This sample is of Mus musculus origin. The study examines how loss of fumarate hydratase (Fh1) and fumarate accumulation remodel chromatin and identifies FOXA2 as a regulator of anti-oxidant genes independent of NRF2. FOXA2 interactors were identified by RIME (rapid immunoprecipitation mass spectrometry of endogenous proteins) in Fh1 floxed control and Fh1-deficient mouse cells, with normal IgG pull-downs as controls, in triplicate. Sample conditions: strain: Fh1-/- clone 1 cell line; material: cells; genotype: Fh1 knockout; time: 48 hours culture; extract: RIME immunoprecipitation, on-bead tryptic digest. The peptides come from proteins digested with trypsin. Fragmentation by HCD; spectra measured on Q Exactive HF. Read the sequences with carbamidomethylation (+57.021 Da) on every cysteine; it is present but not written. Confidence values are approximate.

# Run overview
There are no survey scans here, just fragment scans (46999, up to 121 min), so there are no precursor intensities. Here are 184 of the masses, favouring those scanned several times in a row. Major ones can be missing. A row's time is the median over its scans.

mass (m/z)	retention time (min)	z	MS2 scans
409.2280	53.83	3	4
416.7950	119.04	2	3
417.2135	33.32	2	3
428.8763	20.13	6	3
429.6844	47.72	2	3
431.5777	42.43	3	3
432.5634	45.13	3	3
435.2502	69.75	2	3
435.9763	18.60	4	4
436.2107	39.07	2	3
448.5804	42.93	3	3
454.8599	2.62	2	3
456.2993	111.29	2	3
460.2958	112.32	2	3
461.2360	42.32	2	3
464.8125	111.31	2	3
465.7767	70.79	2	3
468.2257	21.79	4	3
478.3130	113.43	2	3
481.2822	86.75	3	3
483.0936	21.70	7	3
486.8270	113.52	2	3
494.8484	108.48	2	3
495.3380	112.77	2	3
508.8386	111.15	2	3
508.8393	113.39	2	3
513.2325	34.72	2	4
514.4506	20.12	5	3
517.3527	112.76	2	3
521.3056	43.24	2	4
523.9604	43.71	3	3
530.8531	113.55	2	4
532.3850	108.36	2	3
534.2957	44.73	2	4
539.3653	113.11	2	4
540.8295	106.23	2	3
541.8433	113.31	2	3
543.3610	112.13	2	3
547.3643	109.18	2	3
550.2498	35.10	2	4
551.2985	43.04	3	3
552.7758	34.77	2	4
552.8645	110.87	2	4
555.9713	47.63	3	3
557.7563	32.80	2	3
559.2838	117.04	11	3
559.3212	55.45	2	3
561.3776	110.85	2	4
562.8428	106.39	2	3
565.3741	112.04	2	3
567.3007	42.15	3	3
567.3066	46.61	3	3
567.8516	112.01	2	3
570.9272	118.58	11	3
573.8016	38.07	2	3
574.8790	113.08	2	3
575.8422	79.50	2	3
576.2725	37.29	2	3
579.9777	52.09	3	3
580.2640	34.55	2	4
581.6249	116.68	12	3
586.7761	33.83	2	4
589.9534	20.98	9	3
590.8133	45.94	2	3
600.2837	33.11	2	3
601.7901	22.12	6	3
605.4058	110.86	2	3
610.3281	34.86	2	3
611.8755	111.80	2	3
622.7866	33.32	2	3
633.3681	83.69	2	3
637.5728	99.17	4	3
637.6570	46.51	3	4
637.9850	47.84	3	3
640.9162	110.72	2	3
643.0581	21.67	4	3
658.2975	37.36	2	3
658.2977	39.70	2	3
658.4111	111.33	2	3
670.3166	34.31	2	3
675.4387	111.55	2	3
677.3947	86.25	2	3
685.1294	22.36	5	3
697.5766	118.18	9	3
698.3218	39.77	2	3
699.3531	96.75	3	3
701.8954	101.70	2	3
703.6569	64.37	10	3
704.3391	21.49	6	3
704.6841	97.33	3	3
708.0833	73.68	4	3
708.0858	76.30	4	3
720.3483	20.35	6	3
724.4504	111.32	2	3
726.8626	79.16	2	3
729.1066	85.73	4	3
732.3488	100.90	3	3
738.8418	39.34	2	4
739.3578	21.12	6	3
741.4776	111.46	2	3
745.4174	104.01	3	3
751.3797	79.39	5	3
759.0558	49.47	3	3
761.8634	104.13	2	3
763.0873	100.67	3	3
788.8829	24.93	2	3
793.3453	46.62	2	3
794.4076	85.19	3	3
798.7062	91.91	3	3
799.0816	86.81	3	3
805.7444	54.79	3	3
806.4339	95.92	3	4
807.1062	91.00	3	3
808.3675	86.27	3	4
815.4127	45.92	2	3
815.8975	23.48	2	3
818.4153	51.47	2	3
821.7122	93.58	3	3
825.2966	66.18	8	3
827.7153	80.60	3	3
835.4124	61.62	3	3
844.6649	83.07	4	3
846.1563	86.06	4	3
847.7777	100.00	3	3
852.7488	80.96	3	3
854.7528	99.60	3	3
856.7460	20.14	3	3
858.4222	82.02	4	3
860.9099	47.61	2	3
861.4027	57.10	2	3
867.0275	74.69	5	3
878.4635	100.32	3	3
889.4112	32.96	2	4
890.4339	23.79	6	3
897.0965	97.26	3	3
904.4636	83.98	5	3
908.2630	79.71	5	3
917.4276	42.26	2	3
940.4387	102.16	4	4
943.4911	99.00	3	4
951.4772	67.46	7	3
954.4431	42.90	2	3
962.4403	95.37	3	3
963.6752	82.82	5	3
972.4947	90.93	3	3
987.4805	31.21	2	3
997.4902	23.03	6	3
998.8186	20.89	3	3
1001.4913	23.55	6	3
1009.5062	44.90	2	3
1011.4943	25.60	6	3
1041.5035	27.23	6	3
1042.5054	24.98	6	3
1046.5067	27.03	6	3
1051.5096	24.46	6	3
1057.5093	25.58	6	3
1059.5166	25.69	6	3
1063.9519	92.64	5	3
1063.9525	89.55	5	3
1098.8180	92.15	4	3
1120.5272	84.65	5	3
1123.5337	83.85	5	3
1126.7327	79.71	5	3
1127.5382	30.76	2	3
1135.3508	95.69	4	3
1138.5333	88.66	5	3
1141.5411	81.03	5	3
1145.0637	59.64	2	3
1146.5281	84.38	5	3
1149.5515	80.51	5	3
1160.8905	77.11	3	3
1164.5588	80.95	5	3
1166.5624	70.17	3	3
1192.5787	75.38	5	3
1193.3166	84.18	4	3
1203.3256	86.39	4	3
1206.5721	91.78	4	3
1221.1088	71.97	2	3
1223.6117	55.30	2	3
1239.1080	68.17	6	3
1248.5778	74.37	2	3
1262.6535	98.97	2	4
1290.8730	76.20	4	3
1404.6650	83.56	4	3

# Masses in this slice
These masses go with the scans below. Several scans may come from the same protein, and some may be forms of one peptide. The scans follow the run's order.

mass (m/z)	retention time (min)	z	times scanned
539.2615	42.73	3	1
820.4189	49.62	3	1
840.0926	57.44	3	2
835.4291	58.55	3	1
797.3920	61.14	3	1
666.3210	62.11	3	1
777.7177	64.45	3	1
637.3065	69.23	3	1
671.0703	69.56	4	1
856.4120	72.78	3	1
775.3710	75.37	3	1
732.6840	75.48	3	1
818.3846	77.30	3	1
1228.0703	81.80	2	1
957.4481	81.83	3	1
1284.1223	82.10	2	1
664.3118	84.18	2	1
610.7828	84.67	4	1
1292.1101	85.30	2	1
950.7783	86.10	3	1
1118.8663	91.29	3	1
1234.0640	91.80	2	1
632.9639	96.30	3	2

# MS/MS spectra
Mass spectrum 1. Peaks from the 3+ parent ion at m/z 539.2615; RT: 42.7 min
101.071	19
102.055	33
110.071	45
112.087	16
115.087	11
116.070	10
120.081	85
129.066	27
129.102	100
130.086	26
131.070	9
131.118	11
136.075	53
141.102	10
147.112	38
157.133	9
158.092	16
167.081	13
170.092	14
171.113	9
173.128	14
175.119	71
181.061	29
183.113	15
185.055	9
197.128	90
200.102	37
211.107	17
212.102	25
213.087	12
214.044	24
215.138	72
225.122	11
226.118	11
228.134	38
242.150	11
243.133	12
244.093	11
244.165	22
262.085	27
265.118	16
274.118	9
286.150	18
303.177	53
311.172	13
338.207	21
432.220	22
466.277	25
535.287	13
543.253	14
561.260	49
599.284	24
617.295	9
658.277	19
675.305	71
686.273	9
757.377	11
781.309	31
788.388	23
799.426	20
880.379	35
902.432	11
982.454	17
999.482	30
Ranking:
1. EILNM(+15.99)PNLNEEQR | confident, 99%
Fragment matches: 175.12 = y1, 303.18 = y2, 432.22 = y3, 561.26 = y4, 675.31 = y5, 788.39 = y6, 902.43 = y7, 999.48 = y8, 243.13 = b2, 617.30 = b5, 158.09 = y1-NH3, 286.15 = y2-NH3, 543.25 = y4-H2O, 658.28 = y5-NH3, 982.45 = y8-NH3, 225.12 = b2-H2O, 338.21 = b3-H2O, 599.28 = b5-H2O, 102.06 = a1, 215.14 = a2, 101.07 = Q immonium, 112.09 = R-NH3 immonium

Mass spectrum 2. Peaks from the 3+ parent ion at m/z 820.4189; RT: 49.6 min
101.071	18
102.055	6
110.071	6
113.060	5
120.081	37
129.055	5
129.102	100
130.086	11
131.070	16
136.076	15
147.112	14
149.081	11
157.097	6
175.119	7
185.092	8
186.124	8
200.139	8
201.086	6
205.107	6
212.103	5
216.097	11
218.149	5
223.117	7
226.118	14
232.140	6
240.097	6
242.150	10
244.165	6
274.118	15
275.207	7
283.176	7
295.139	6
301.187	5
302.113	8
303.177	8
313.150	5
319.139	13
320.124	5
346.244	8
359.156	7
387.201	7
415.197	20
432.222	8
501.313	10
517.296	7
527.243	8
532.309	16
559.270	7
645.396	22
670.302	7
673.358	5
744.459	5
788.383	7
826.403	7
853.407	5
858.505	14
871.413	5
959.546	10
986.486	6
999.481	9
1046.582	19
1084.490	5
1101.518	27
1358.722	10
Ranking:
1. NGFIQ(-17.03)SLKDDPSQSTNVLGEAKK | likely, 65%
Fragment matches: 147.11 = y1, 275.21 = y2, 346.24 = y3, 532.31 = y5, 645.40 = y6, 744.46 = y7, 858.51 = y8, 959.55 = y9, 1046.58 = y10, 1358.72 = y13, 319.14 = b3, 432.22 = b4, 986.49 = b9, 1101.52 = b10, 129.10 = y1-H2O, 130.09 = y1-NH3, 302.11 = b3-NH3, 415.20 = b4-NH3, 1084.49 = b10-NH3, 295.14 = int. PSQ-H2O, 313.15 = int. PSQ, 359.16 = int. KDD, 101.07 = Q immonium, 102.06 = E immonium, 120.08 = F immonium

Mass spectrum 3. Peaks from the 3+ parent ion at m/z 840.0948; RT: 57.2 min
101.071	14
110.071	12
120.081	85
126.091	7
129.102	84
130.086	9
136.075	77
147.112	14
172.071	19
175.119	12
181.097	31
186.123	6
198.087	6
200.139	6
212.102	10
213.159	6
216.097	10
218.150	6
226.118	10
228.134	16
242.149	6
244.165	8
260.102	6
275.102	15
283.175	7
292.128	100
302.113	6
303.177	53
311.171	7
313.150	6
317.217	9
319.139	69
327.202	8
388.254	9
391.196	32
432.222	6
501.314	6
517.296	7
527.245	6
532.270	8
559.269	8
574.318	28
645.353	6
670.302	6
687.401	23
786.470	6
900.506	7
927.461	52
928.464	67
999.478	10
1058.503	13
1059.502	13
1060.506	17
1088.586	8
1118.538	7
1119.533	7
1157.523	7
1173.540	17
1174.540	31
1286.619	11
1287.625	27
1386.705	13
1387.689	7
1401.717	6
Ranking:
1. NGFIQSLKDDPSQSTNVLGEAK(+42.01)K | probable, 90%
Fragment matches: 147.11 = y1, 317.22 = y2, 388.25 = y3, 517.30 = y4, 574.32 = y5, 687.40 = y6, 786.47 = y7, 900.51 = y8, 1088.59 = y10, 172.07 = b2, 319.14 = b3, 432.22 = b4, 1118.54 = b10, 129.10 = y1-H2O, 130.09 = y1-NH3, 302.11 = b3-NH3, 313.15 = int. PSQ, 327.20 = int. NVL, 101.07 = Q immonium, 120.08 = F immonium, 126.09 = K(ac)-NH3 immonium, 1119.53 = b10 isotope

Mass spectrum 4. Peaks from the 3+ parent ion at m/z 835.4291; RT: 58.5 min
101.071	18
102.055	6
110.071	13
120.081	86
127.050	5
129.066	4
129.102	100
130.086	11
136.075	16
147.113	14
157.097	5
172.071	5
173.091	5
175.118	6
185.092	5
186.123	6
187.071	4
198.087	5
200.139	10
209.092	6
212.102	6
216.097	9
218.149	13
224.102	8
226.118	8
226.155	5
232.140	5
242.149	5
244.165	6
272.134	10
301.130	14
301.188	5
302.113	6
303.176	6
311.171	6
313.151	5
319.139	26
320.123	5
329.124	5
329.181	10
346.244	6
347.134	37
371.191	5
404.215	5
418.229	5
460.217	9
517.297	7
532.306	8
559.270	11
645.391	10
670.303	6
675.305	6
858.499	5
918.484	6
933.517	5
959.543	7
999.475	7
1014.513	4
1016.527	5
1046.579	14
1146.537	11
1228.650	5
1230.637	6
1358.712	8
Ranking:
1. (+27.99)-NGFIQSLKDDPSQSTNVLGEAKK | unlikely, 35%
2. NGFIQS(+27.99)LKDDPSQSTNVLGEAKK | unlikely, 10%
Fragment matches (top candidate): 147.11 = y1, 346.24 = y3, 532.31 = y5, 645.39 = y6, 858.50 = y8, 959.54 = y9, 1046.58 = y10, 1358.71 = y13, 347.13 = b3, 460.22 = b4, 675.31 = b6, 1146.54 = b10, 129.10 = y1-H2O, 130.09 = y1-NH3, 1014.51 = y19-NH3²⁺, 329.12 = b3-H2O, 172.07 = a2, 319.14 = a3, 311.17 = int. IQS-H2O, 313.15 = int. PSQ, 329.18 = int. IQS, 371.19 = int. LGEA, 101.07 = Q immonium, 102.06 = E immonium, 120.08 = F immonium

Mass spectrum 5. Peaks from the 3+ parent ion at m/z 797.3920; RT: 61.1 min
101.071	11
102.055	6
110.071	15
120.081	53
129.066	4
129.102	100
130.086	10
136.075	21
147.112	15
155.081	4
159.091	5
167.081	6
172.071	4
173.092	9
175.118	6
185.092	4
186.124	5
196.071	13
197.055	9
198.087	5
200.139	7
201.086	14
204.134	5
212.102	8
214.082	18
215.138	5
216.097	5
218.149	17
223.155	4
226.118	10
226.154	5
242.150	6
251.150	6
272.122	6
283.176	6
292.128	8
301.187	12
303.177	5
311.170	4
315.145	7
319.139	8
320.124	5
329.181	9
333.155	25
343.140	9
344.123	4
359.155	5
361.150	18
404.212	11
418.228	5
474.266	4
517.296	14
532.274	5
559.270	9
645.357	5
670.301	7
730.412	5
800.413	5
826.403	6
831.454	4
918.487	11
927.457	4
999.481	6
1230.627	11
Ranking:
1. (+42.01)-NGFIQSLKDDPSQSTNVLGEAK | unlikely, 35%
Fragment matches: 147.11 = y1, 218.15 = y2, 404.21 = y4, 517.30 = y5, 730.41 = y7, 831.45 = y8, 918.49 = y9, 1230.63 = y12, 214.08 = b2, 361.15 = b3, 129.10 = y1-H2O, 130.09 = y1-NH3, 200.14 = y2-H2O, 329.18 = y3-H2O, 196.07 = b2-H2O, 197.06 = b2-NH3, 343.14 = b3-H2O, 344.12 = b3-NH3, 129.07 = a1, 333.16 = a3, 359.16 = int. KDD, 101.07 = Q immonium, 102.06 = E immonium, 120.08 = F immonium

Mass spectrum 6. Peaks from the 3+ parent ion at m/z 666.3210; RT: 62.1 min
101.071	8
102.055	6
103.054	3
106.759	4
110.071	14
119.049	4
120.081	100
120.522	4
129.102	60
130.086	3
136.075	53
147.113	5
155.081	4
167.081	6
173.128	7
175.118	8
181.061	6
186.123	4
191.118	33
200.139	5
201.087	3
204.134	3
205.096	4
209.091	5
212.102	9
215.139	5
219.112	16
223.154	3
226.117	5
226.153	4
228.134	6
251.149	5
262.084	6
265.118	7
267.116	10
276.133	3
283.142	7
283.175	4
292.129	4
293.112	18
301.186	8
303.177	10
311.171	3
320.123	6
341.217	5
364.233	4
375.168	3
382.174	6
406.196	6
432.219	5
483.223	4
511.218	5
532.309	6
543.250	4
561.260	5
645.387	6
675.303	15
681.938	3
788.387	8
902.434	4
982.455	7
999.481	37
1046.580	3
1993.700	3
Relative to scan 1, the neutral mass is about 381.18 Da heavier. Shared peaks include scan 1's y1, y2, y3, y4, y5, y6, y7 and y8.
Ranking:
1. AFYEILNM(+15.99)PNLNEEQR | confident, 99%
Fragment matches: 175.12 = y1, 303.18 = y2, 432.22 = y3, 561.26 = y4, 675.30 = y5, 788.39 = y6, 902.43 = y7, 999.48 = y8, 219.11 = b2, 382.17 = b3, 511.22 = b4, 543.25 = y4-H2O, 982.46 = y8-NH3, 191.12 = a2, 483.22 = a4, 200.14 = int. LN-CO, 212.10 = int. PN, 228.13 = int. LN, 262.08 = int. NM(+15.99), 265.12 = int. YE-CO, 293.11 = int. YE, 341.22 = int. ILN, 375.17 = int. LNM(+15.99), 406.20 = int. YEI, 101.07 = Q immonium, 102.06 = E immonium, 120.08 = F immonium, 136.08 = Y immonium

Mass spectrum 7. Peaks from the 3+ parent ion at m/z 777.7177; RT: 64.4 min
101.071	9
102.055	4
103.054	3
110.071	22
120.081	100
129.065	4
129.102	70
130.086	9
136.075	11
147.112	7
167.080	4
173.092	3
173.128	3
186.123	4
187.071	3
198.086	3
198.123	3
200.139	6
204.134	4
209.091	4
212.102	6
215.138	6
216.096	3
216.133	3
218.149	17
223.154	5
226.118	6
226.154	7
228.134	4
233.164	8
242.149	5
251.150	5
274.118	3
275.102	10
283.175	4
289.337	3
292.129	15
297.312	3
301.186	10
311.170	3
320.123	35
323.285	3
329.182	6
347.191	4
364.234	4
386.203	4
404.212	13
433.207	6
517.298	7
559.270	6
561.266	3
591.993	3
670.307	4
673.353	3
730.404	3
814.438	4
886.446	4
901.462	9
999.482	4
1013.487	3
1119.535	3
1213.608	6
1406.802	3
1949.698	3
Ranking:
1. NGFIQSLKDDPSQSTN(-17.03)VLGEAK | unlikely, 30%
Fragment matches: 147.11 = y1, 218.15 = y2, 347.19 = y3, 404.21 = y4, 517.30 = y5, 814.44 = y8, 901.46 = y9, 1213.61 = y12, 886.45 = y17²⁺, 129.10 = y1-H2O, 130.09 = y1-NH3, 200.14 = y2-H2O, 329.18 = y3-H2O, 386.20 = y4-H2O, 101.07 = Q immonium, 102.06 = E immonium, 120.08 = F immonium

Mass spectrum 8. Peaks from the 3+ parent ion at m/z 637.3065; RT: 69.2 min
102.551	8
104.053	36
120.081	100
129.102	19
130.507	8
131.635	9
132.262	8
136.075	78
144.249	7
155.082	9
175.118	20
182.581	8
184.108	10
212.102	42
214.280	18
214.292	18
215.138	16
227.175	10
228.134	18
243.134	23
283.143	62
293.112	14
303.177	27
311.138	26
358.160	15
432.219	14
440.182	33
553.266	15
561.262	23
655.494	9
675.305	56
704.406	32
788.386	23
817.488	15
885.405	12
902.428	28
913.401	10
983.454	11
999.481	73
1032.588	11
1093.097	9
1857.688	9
Compared with scan 6, this peptide measures about 87.04 Da lighter. Shared peaks include scan 6's y1, y2, y3, y4, y5, y6, y7 and y8.
Ranking:
1. FYEILNMPNLNEEQR | confident, 99%
Fragment matches: 175.12 = y1, 303.18 = y2, 432.22 = y3, 561.26 = y4, 675.31 = y5, 788.39 = y6, 902.43 = y7, 999.48 = y8, 311.14 = b2, 440.18 = b3, 553.27 = b4, 885.41 = y7-NH3, 283.14 = a2, 184.11 = int. PN-CO, 212.10 = int. PN, 215.14 = int. EI-CO, 227.18 = int. IL, 228.13 = int. LN, 243.13 = int. EI, 293.11 = int. YE, 104.05 = M immonium, 120.08 = F immonium, 136.08 = Y immonium

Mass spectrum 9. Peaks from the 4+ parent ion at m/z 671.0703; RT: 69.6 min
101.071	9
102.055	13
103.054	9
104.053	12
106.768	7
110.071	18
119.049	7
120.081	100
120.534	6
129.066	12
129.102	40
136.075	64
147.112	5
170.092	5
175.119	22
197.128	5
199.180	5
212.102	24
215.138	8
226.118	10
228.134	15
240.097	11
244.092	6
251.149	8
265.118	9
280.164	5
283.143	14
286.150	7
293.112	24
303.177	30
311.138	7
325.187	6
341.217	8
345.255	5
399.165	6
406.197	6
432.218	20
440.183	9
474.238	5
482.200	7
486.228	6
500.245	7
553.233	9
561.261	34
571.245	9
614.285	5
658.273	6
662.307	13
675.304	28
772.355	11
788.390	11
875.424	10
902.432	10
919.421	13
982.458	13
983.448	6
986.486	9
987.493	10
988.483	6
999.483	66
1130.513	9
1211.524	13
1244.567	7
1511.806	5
Against scan 8, this peptide measures about 771.35 Da heavier. Shared peaks include scan 8's y1, y2, y3, y4, y5, y6, y7 and y8. Shifted by that mass: scan 8's b3 to 1211.52 (b10 here).
Ranking:
1. NKDQQSAFYEILNMPNLNEEQR | confident, 98%
Fragment matches: 175.12 = y1, 303.18 = y2, 432.22 = y3, 561.26 = y4, 675.30 = y5, 788.39 = y6, 902.43 = y7, 999.48 = y8, 500.25 = y8²⁺, 1130.51 = y9, 1244.57 = y10, 486.23 = b4, 614.29 = b5, 772.36 = b7, 919.42 = b8, 1211.52 = b10, 286.15 = y2-NH3, 658.27 = y5-NH3, 982.46 = y8-NH3, 226.12 = b2-NH3, 212.10 = int. PN, 228.13 = int. LN, 244.09 = int. DQ, 265.12 = int. YE-CO, 283.14 = int. FY-CO, 293.11 = int. YE, 311.14 = int. FY, 325.19 = int. PNL, 341.22 = int. ILN, 406.20 = int. YEI, 440.18 = int. FYE, 101.07 = Q immonium, 102.06 = E immonium, 104.05 = M immonium, 120.08 = F immonium, 136.08 = Y immonium

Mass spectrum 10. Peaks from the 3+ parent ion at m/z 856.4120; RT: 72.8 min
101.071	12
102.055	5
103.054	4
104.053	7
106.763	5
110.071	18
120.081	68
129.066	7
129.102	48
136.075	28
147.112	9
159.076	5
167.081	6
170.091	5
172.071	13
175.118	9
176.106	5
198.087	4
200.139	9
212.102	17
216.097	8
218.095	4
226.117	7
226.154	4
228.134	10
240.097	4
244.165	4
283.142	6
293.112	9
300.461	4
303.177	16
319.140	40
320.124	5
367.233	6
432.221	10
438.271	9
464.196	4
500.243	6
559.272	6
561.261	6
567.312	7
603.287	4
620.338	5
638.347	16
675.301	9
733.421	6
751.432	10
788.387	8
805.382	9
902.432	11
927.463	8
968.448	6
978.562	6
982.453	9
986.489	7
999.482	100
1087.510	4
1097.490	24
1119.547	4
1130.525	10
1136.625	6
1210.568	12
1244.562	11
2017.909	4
Compared with scan 9, the neutral mass is about 114.04 Da lighter. Shared peaks include that scan's y3, y4, y5, y6, y7, y8, y9 and y10. Moved by the same mass: scan 9's b5 to 500.24 (b4 here), b8 to 805.38 (b7 here), b10 to 1097.49 (b9 here).
Ranking:
1. KDQQSAFYEILNMPNLNEEQR | confident, 99%
Fragment matches: 175.12 = y1, 303.18 = y2, 432.22 = y3, 561.26 = y4, 675.30 = y5, 788.39 = y6, 902.43 = y7, 999.48 = y8, 1130.53 = y9, 1244.56 = y10, 500.24 = b4, 805.38 = b7, 968.45 = b8, 1097.49 = b9, 1210.57 = b10, 982.45 = y8-NH3, 226.12 = b2-H2O, 159.08 = int. SA, 198.09 = int. QS-H2O, 200.14 = int. LN-CO, 212.10 = int. PN, 216.10 = int. QS, 228.13 = int. LN, 293.11 = int. YE, 101.07 = Q immonium, 102.06 = E immonium, 104.05 = M immonium, 120.08 = F immonium, 136.08 = Y immonium

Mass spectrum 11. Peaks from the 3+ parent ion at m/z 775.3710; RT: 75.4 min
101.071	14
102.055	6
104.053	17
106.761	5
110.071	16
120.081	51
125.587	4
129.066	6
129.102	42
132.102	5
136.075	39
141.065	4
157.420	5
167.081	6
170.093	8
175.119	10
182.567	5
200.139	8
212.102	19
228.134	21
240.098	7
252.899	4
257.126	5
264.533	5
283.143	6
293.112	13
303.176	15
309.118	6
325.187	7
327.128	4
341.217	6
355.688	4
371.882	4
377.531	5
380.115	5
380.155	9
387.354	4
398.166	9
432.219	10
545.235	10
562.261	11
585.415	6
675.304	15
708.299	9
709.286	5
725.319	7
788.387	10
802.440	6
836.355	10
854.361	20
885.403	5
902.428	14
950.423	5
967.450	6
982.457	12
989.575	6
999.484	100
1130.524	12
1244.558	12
Relative to scan 10, this peptide measures about 243.12 Da lighter. Shared peaks include that scan's y2, y3, y5, y6, y7, y8, y9 and y10. Moved by the same mass: scan 10's b4 to 257.13 (b2 here), b7 to 562.26 (b5 here), b8 to 725.32 (b6 here), b9 to 854.36 (b7 here), b10 to 967.45 (b8 here).
Ranking:
1. QQSAFYEILNMPNLNEEQR | confident, 99%
Fragment matches: 175.12 = y1, 303.18 = y2, 432.22 = y3, 675.30 = y5, 788.39 = y6, 902.43 = y7, 999.48 = y8, 1130.52 = y9, 1244.56 = y10, 257.13 = b2, 562.26 = b5, 725.32 = b6, 854.36 = b7, 967.45 = b8, 885.40 = y7-NH3, 982.46 = y8-NH3, 240.10 = b2-NH3, 327.13 = b3-NH3, 398.17 = b4-NH3, 545.24 = b5-NH3, 708.30 = b6-NH3, 836.36 = b7-H2O, 950.42 = b8-NH3, 101.07 = a1, 200.14 = int. LN-CO, 212.10 = int. PN, 228.13 = int. LN, 293.11 = int. YE, 325.19 = int. PNL, 341.22 = int. ILN, 102.06 = E immonium, 104.05 = M immonium, 120.08 = F immonium, 136.08 = Y immonium

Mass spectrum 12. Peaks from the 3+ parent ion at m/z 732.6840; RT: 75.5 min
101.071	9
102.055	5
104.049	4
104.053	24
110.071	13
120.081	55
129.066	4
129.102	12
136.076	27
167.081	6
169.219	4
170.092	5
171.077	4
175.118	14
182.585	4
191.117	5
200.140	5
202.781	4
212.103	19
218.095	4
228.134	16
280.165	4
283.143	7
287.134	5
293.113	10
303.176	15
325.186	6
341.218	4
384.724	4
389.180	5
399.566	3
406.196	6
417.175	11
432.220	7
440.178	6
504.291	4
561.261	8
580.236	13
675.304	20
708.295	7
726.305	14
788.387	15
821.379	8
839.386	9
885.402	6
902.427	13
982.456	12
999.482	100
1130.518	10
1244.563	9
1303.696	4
Relative to scan 11, this peptide measures about 128.06 Da lighter. The peaks in common include scan 11's y2, y3, y5, y6, y7, y8, y9 and y10. Moved by the same mass: scan 11's b7 to 726.31 (b6 here), b8 to 839.39 (b7 here).
Ranking:
1. QSAFYEILNMPNLNEEQR | confident, 99%
Fragment matches: 175.12 = y1, 303.18 = y2, 432.22 = y3, 561.26 = y4, 675.30 = y5, 788.39 = y6, 902.43 = y7, 999.48 = y8, 1130.52 = y9, 1244.56 = y10, 287.13 = b3, 726.31 = b6, 839.39 = b7, 885.40 = y7-NH3, 982.46 = y8-NH3, 417.18 = b4-NH3, 580.24 = b5-NH3, 708.30 = b6-H2O, 821.38 = b7-H2O, 101.07 = a1, 200.14 = int. LN-CO, 212.10 = int. PN, 228.13 = int. LN, 293.11 = int. YE, 325.19 = int. PNL, 341.22 = int. ILN, 406.20 = int. YEI, 440.18 = int. FYE, 102.06 = E immonium, 104.05 = M immonium, 120.08 = F immonium, 136.08 = Y immonium

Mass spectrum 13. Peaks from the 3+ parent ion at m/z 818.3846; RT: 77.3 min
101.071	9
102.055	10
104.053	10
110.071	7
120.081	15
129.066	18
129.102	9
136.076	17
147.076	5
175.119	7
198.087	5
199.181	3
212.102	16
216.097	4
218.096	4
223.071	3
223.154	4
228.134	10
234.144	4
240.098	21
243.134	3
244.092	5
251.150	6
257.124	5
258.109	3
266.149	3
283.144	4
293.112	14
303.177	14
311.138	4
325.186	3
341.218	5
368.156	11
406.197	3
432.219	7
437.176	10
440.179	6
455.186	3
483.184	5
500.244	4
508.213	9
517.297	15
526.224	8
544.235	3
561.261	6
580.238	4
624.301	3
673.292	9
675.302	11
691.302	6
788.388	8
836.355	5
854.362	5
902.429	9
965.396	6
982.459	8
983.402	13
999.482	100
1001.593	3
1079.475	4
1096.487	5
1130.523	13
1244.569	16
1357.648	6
Ranking: not identified

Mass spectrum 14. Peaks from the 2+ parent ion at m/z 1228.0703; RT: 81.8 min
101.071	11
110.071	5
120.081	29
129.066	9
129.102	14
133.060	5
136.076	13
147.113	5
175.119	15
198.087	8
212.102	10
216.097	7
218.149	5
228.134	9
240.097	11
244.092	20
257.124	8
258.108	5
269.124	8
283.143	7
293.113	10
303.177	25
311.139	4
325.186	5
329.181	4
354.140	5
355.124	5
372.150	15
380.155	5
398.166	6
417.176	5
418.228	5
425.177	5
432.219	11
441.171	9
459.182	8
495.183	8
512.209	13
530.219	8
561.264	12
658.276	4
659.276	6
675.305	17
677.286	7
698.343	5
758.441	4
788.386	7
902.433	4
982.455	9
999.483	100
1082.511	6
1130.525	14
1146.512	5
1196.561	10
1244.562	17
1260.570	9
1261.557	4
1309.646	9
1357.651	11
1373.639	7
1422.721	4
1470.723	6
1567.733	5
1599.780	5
Relative to scan 6, the neutral mass is about 458.18 Da heavier. Shared peaks include scan 6's y1, y2, y3, y4, y5, y6, y7 and y8. Shifted by that mass: that scan's b2 to 677.29 (b6 here).
Ranking:
1. DQQSAFYEILNM(+15.99)PNLNEEQR | probable, 90%
Fragment matches: 175.12 = y1, 303.18 = y2, 432.22 = y3, 561.26 = y4, 675.31 = y5, 788.39 = y6, 902.43 = y7, 999.48 = y8, 1146.51 = y9, 1260.57 = y10, 1373.64 = y11, 244.09 = b2, 372.15 = b3, 459.18 = b4, 530.22 = b5, 677.29 = b6, 658.28 = y5-NH3, 982.46 = y8-NH3, 1196.56 = y10-CH4SO, 1309.65 = y11-CH4SO, 354.14 = b3-H2O, 355.12 = b3-NH3, 441.17 = b4-H2O, 512.21 = b5-H2O, 659.28 = b6-H2O, 216.10 = a2, 212.10 = int. PN, 228.13 = int. LN, 240.10 = int. EQ-H2O, 257.12 = int. QQ, 258.11 = int. EQ, 283.14 = int. FY-CO, 293.11 = int. YE, 311.14 = int. FY, 325.19 = int. PNL, 101.07 = Q immonium, 120.08 = F immonium, 136.08 = Y immonium

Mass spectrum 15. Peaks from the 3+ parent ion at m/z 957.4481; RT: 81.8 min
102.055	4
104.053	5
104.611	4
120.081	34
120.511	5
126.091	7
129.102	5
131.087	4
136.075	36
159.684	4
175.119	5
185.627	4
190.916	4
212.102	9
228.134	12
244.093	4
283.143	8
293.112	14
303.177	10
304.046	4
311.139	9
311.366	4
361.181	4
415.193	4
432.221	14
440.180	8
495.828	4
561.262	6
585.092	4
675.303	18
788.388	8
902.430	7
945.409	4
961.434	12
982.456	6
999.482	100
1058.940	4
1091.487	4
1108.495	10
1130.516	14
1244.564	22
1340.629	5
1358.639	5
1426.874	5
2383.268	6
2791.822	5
Compared with scan 9, the neutral mass is about 189.07 Da heavier. Shared peaks include that scan's y1, y2, y4, y6, y7, y8, y9 and y10. Shifted by that mass: that scan's b4 to 675.30 (b5 here), b7 to 961.43 (b8 here), b8 to 1108.50 (b9 here).
Ranking:
1. FNK(+42.01)DQQSAFYEILNMPNLNEEQR | possible, 60%
2. (+42.01)-FNKDQQSAFYEILNMPNLNEEQR | unlikely, 25%
Fragment matches (top candidate): 175.12 = y1, 303.18 = y2, 561.26 = y4, 788.39 = y6, 902.43 = y7, 999.48 = y8, 1130.52 = y9, 1244.56 = y10, 432.22 = b3, 675.30 = b5, 961.43 = b8, 1108.50 = b9, 982.46 = y8-NH3, 1340.63 = y11-NH3, 415.19 = b3-NH3, 1091.49 = b9-NH3, 212.10 = int. PN, 228.13 = int. LN, 244.09 = int. DQ, 283.14 = int. FY-CO, 293.11 = int. YE, 311.14 = int. FY, 440.18 = int. FYE, 102.06 = E immonium, 104.05 = M immonium, 120.08 = F immonium, 126.09 = K(ac)-NH3 immonium, 136.08 = Y immonium

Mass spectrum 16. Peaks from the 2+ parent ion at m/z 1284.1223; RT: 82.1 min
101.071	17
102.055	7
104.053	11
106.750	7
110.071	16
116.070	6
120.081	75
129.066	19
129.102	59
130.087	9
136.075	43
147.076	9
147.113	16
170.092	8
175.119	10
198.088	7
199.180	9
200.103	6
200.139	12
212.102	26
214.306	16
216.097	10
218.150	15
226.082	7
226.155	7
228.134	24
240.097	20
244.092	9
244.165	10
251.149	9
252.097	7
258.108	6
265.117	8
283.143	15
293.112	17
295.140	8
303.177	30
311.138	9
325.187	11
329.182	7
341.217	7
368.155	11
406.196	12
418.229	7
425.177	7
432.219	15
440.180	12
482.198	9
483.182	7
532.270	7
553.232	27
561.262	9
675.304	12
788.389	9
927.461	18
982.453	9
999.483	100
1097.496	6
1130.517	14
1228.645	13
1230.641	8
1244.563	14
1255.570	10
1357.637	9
Same neutral mass as scan 10, in a different charge state, but 9 min later. Recurring here: that scan's y2, y3, y4, y5, y6, y8, y9 and y10.
Ranking:
1. KDQQSAFYEILNMPNLNEEQR | confident, 99%
Fragment matches: 175.12 = y1, 303.18 = y2, 432.22 = y3, 561.26 = y4, 675.30 = y5, 788.39 = y6, 999.48 = y8, 1130.52 = y9, 1244.56 = y10, 1097.50 = b9, 982.45 = y8-NH3, 325.19 = int. PNL, 341.22 = int. ILN, 406.20 = int. YEI, 440.18 = int. FYE, 101.07 = Q immonium, 102.06 = E immonium, 104.05 = M immonium, 120.08 = F immonium, 136.08 = Y immonium

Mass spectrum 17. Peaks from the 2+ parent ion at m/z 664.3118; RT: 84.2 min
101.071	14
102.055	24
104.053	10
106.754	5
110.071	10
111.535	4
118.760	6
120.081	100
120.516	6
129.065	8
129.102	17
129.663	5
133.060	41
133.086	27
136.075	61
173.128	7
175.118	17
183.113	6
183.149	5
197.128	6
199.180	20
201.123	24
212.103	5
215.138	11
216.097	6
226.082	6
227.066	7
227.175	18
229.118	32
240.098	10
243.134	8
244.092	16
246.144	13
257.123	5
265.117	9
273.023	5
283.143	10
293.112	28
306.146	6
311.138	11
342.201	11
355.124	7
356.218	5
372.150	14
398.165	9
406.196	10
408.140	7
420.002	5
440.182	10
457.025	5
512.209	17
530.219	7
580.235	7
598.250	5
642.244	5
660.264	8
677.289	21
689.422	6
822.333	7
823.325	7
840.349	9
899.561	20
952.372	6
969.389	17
Against scan 14, the neutral mass is about 1127.52 Da lighter. Recurring here: scan 14's b2, b3, b5 and b6.
Ranking:
1. DQQSAFYEILN | confident, 99%
Fragment matches: 133.06 = y1, 246.14 = y2, 244.09 = b2, 372.15 = b3, 530.22 = b5, 677.29 = b6, 840.35 = b7, 969.39 = b8, 229.12 = y2-NH3, 342.20 = y3-NH3, 226.08 = b2-H2O, 227.07 = b2-NH3, 355.12 = b3-NH3, 512.21 = b5-H2O, 660.26 = b6-NH3, 822.33 = b7-H2O, 823.33 = b7-NH3, 952.37 = b8-NH3, 216.10 = a2, 199.18 = int. IL-CO, 215.14 = int. EI-CO, 227.18 = int. IL, 243.13 = int. EI, 257.12 = int. QQ, 265.12 = int. YE-CO, 283.14 = int. FY-CO, 293.11 = int. YE, 306.15 = int. SAF, 311.14 = int. FY, 356.22 = int. EIL, 406.20 = int. YEI, 440.18 = int. FYE, 101.07 = Q immonium, 102.06 = E immonium, 120.08 = F immonium, 136.08 = Y immonium

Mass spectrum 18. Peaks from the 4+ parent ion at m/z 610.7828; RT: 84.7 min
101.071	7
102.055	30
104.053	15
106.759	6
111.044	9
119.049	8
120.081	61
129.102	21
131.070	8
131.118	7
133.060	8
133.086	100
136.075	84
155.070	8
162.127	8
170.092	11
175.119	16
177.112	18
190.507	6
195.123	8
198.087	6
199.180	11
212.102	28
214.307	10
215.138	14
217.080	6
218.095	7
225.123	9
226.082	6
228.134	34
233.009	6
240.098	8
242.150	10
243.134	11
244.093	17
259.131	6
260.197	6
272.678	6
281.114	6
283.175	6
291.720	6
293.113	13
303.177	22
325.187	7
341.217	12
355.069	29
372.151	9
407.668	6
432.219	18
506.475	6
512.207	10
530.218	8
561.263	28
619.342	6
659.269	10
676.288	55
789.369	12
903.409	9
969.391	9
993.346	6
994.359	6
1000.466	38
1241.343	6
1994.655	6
Compared with scan 14, the neutral mass is about 15.02 Da lighter. Recurring here: that scan's b2, b3, b5, y1, y2, y3 and y4.
Ranking:
1. DQQSAFYEILNMPNLN(+0.98)EEQR | confident, 99%
Fragment matches: 175.12 = y1, 303.18 = y2, 432.22 = y3, 561.26 = y4, 676.29 = y5, 789.37 = y6, 903.41 = y7, 1000.47 = y8, 244.09 = b2, 372.15 = b3, 530.22 = b5, 969.39 = b8, 226.08 = b2-H2O, 512.21 = b5-H2O, 212.10 = int. PN, 215.14 = int. EI-CO, 225.12 = int. EI-H2O, 228.13 = int. LN, 243.13 = int. EI, 293.11 = int. YE, 325.19 = int. PNL, 341.22 = int. ILN, 101.07 = Q immonium, 102.06 = E immonium, 104.05 = M immonium, 120.08 = F immonium, 136.08 = Y immonium

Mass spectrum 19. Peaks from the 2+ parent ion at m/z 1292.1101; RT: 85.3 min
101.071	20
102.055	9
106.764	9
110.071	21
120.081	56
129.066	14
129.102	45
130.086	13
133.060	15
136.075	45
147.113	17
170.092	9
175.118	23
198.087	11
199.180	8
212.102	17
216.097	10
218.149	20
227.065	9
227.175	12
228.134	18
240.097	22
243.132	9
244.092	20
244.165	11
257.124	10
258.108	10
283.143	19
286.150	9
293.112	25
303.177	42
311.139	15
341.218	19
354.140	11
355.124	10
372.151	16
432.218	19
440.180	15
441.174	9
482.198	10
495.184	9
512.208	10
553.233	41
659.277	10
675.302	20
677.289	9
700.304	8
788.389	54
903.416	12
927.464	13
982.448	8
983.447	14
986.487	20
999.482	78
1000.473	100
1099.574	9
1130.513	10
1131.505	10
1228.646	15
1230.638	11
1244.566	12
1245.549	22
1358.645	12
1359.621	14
Against scan 16, this peptide measures about 15.98 Da heavier. Recurring here: that scan's y1, y2, y3, y5, y6 and y8.
Ranking:
1. KDQQSAFYEILNM(+15.99)PNLNEEQR | probable, 90%
Fragment matches: 175.12 = y1, 303.18 = y2, 432.22 = y3, 675.30 = y5, 788.39 = y6, 999.48 = y8, 286.15 = y2-NH3, 982.45 = y8-NH3, 341.22 = int. ILN, 372.15 = int. DQQ, 440.18 = int. FYE, 101.07 = Q immonium, 102.06 = E immonium, 120.08 = F immonium, 136.08 = Y immonium

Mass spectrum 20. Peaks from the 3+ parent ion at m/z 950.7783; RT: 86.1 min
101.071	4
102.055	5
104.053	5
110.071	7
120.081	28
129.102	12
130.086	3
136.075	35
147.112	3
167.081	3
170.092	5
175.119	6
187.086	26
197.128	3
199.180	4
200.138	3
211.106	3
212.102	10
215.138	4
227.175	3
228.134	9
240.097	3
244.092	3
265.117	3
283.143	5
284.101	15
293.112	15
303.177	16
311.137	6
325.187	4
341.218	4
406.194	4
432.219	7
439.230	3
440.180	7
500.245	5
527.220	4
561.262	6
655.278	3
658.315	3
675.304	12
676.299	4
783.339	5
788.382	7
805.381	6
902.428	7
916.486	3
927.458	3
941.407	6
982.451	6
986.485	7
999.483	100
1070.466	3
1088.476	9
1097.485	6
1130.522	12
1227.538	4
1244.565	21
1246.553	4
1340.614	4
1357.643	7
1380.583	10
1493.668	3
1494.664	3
Compared with scan 9, the neutral mass is about 169.06 Da heavier. Recurring here: that scan's y4, y5, y6, y7, y8, y8²⁺, y9 and y10. Shifted by that mass: that scan's b4 to 655.28 (b5 here), b5 to 783.34 (b6 here), b7 to 941.41 (b8 here), b8 to 1088.48 (b9 here), b10 to 1380.58 (b11 here).
Ranking:
1. FNKDQQSAFYEILNMPNLNEEQR + a sodium ion in place of a proton (+21.982 Da) (site open) | probable, 90%
Fragment matches: 175.12 = y1, 303.18 = y2, 432.22 = y3, 561.26 = y4, 675.30 = y5, 788.38 = y6, 902.43 = y7, 999.48 = y8, 500.25 = y8²⁺, 1130.52 = y9, 1244.57 = y10, 1357.64 = y11, 527.22 = b4, 655.28 = b5, 783.34 = b6, 941.41 = b8, 1088.48 = b9, 1380.58 = b11, 1493.67 = b12, 982.45 = y8-NH3, 1227.54 = y10-NH3, 1340.61 = y11-NH3, 1070.47 = b9-H2O, 199.18 = int. IL-CO, 200.14 = int. LN-CO, 212.10 = int. PN, 227.18 = int. IL, 228.13 = int. LN, 244.09 = int. NE, 265.12 = int. YE-CO, 283.14 = int. FY-CO, 293.11 = int. YE, 311.14 = int. FY, 325.19 = int. PNL, 341.22 = int. ILN, 406.19 = int. YEI, 439.23 = int. PNLN, 440.18 = int. FYE, 101.07 = Q immonium, 102.06 = E immonium, 104.05 = M immonium, 120.08 = F immonium, 136.08 = Y immonium, 1494.66 = b12 isotope

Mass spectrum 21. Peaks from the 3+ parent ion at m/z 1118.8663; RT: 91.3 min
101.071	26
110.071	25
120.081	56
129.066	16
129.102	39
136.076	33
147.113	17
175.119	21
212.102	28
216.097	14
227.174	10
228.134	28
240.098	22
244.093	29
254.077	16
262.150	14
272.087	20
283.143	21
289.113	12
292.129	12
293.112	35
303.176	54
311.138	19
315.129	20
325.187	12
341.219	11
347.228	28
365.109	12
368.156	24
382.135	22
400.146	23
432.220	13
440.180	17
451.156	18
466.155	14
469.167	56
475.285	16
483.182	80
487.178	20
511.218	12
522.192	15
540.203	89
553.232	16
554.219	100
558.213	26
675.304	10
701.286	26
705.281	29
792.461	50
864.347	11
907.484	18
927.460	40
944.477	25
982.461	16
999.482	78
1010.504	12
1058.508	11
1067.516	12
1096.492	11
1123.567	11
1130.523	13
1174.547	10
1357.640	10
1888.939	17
Ranking:
1. (+27.99)-DQQSAFYEILNMPNLNEEQRNGFIQSLK | unlikely, 35%
Fragment matches: 147.11 = y1, 347.23 = y3, 475.29 = y4, 792.46 = y7, 272.09 = b2, 400.15 = b3, 487.18 = b4, 558.21 = b5, 705.28 = b6, 129.10 = y1-H2O, 254.08 = b2-H2O, 382.14 = b3-H2O, 469.17 = b4-H2O, 540.20 = b5-H2O, 244.09 = a2, 325.19 = int. PNL, 341.22 = int. ILN, 432.22 = int. NGFI, 440.18 = int. FYE, 511.22 = int. AFYE, 101.07 = Q immonium, 120.08 = F immonium, 136.08 = Y immonium

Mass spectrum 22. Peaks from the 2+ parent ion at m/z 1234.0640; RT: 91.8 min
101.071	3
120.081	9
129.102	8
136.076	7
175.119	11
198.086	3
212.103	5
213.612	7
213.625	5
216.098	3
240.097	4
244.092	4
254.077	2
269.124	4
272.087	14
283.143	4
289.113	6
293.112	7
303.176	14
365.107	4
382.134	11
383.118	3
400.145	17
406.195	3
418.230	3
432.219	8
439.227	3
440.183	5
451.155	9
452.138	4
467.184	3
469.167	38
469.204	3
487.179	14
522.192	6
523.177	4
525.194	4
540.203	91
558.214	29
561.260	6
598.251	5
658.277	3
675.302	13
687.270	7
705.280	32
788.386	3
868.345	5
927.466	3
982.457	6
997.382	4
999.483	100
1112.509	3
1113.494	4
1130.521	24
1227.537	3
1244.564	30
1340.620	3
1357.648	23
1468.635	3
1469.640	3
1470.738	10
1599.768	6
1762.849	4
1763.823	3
Compared with scan 14, this peptide measures about 11.99 Da heavier. Shared peaks include that scan's y1, y2, y3, y4, y5, y6 and y8.
Ranking:
1. (+27.99)-DQQSAFYEILNMPNLNEEQR | probable, 90%
Fragment matches: 175.12 = y1, 303.18 = y2, 432.22 = y3, 561.26 = y4, 675.30 = y5, 788.39 = y6, 999.48 = y8, 1130.52 = y9, 1244.56 = y10, 1357.65 = y11, 1470.74 = y12, 1599.77 = y13, 1762.85 = y14, 272.09 = b2, 400.15 = b3, 487.18 = b4, 558.21 = b5, 705.28 = b6, 868.35 = b7, 997.38 = b8, 1468.64 = b12, 658.28 = y5-NH3, 982.46 = y8-NH3, 1112.51 = y9-H2O, 1113.49 = y9-NH3, 1227.54 = y10-NH3, 1340.62 = y11-NH3, 254.08 = b2-H2O, 382.13 = b3-H2O, 383.12 = b3-NH3, 469.17 = b4-H2O, 540.20 = b5-H2O, 687.27 = b6-H2O, 244.09 = a2, 198.09 = int. QS-H2O, 212.10 = int. PN, 216.10 = int. QS, 293.11 = int. YE, 406.20 = int. YEI, 439.23 = int. PNLN, 440.18 = int. FYE, 469.20 = int. SAFY, 101.07 = Q immonium, 120.08 = F immonium, 136.08 = Y immonium, 1469.64 = b12 isotope

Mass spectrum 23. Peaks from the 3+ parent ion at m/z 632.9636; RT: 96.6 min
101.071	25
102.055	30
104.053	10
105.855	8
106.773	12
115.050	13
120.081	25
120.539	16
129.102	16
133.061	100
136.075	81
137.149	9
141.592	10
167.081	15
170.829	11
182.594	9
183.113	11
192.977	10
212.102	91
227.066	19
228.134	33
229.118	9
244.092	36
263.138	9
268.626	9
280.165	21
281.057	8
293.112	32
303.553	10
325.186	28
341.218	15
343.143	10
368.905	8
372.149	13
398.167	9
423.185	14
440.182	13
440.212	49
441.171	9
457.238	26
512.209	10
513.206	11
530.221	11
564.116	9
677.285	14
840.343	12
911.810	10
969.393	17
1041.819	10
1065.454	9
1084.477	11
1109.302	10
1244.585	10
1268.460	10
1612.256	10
Compared with scan 17, the neutral mass is about 569.26 Da heavier. Recurring here: that scan's b2, b3, b5, b6, b7, b8 and y1.
Ranking:
1. DQQSAFYEILNMPNLN | confident, 99%
Fragment matches: 133.06 = y1, 457.24 = y4, 244.09 = b2, 372.15 = b3, 530.22 = b5, 677.29 = b6, 840.34 = b7, 969.39 = b8, 115.05 = y1-H2O, 228.13 = y2-H2O, 229.12 = y2-NH3, 440.21 = y4-NH3, 227.07 = b2-NH3, 441.17 = b4-H2O, 512.21 = b5-H2O, 1065.45 = b9-NH3, 212.10 = int. PN, 293.11 = int. YE, 325.19 = int. PNL, 341.22 = int. ILN, 343.14 = int. NMP, 440.18 = int. FYE, 101.07 = Q immonium, 102.06 = E immonium, 104.05 = M immonium, 120.08 = F immonium, 136.08 = Y immonium

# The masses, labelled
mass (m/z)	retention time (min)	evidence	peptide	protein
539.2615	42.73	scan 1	EILNM(+15.99)PNLNEEQR	spa of Staphylococcus aureus, a contaminant
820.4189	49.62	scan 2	NGFIQ(-17.03)SLKDDPSQSTNVLGEAKK (uncertain)	spa of Staphylococcus aureus, a contaminant, if the peptide is right
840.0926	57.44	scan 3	NGFIQSLKDDPSQSTNVLGEAK(+42.01)K	spa of Staphylococcus aureus, a contaminant
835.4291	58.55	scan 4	(+27.99)-NGFIQSLKDDPSQSTNVLGEAKK (only a guess)	spa of Staphylococcus aureus, a contaminant, if the peptide is right
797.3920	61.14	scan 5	(+42.01)-NGFIQSLKDDPSQSTNVLGEAK (only a guess)	spa of Staphylococcus aureus, a contaminant, if the peptide is right
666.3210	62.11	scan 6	AFYEILNM(+15.99)PNLNEEQR	spa of Staphylococcus aureus, a contaminant
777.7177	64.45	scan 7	NGFIQSLKDDPSQSTN(-17.03)VLGEAK (only a guess)	spa of Staphylococcus aureus, a contaminant, if the peptide is right
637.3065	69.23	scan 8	FYEILNMPNLNEEQR	spa of Staphylococcus aureus, a contaminant
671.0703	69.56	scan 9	NKDQQSAFYEILNMPNLNEEQR	spa of Staphylococcus aureus, a contaminant
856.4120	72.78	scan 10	KDQQSAFYEILNMPNLNEEQR	spa of Staphylococcus aureus, a contaminant
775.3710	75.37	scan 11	QQSAFYEILNMPNLNEEQR	spa of Staphylococcus aureus, a contaminant
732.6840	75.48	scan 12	QSAFYEILNMPNLNEEQR	spa of Staphylococcus aureus, a contaminant
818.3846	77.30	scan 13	unassigned	-
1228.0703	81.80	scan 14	DQQSAFYEILNM(+15.99)PNLNEEQR	spa of Staphylococcus aureus, a contaminant
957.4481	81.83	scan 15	FNK(+42.01)DQQSAFYEILNMPNLNEEQR (site uncertain)	spa of Staphylococcus aureus, a contaminant
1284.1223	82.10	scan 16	KDQQSAFYEILNMPNLNEEQR	spa of Staphylococcus aureus, a contaminant
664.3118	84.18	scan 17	DQQSAFYEILN	spa of Staphylococcus aureus, a contaminant
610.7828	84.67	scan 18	DQQSAFYEILNMPNLN(+0.98)EEQR	spa of Staphylococcus aureus, a contaminant
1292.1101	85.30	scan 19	KDQQSAFYEILNM(+15.99)PNLNEEQR	spa of Staphylococcus aureus, a contaminant
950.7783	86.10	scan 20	FNKDQQSAFYEILNMPNLNEEQR + a sodium ion in place of a proton (+21.982 Da) (site open)	spa of Staphylococcus aureus, a contaminant
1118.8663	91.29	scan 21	(+27.99)-DQQSAFYEILNMPNLNEEQRNGFIQSLK (only a guess)	spa of Staphylococcus aureus, a contaminant, if the peptide is right
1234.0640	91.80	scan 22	(+27.99)-DQQSAFYEILNMPNLNEEQR	spa of Staphylococcus aureus, a contaminant
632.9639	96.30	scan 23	DQQSAFYEILNMPNLN	spa of Staphylococcus aureus, a contaminant

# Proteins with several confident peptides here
- Scans 1, 3, 6, 8, 9, 10, 11, 12, 14, 15, 16, 17, 18, 19, 20, 22 and 23: 12 peptides of Immunoglobulin G-binding protein A (spa, P38507, Staphylococcus aureus), a common contaminant. These scans cover residues 100-145 of its 508 residues. Scans 2, 4, 5, 7 and 21 may belong here too.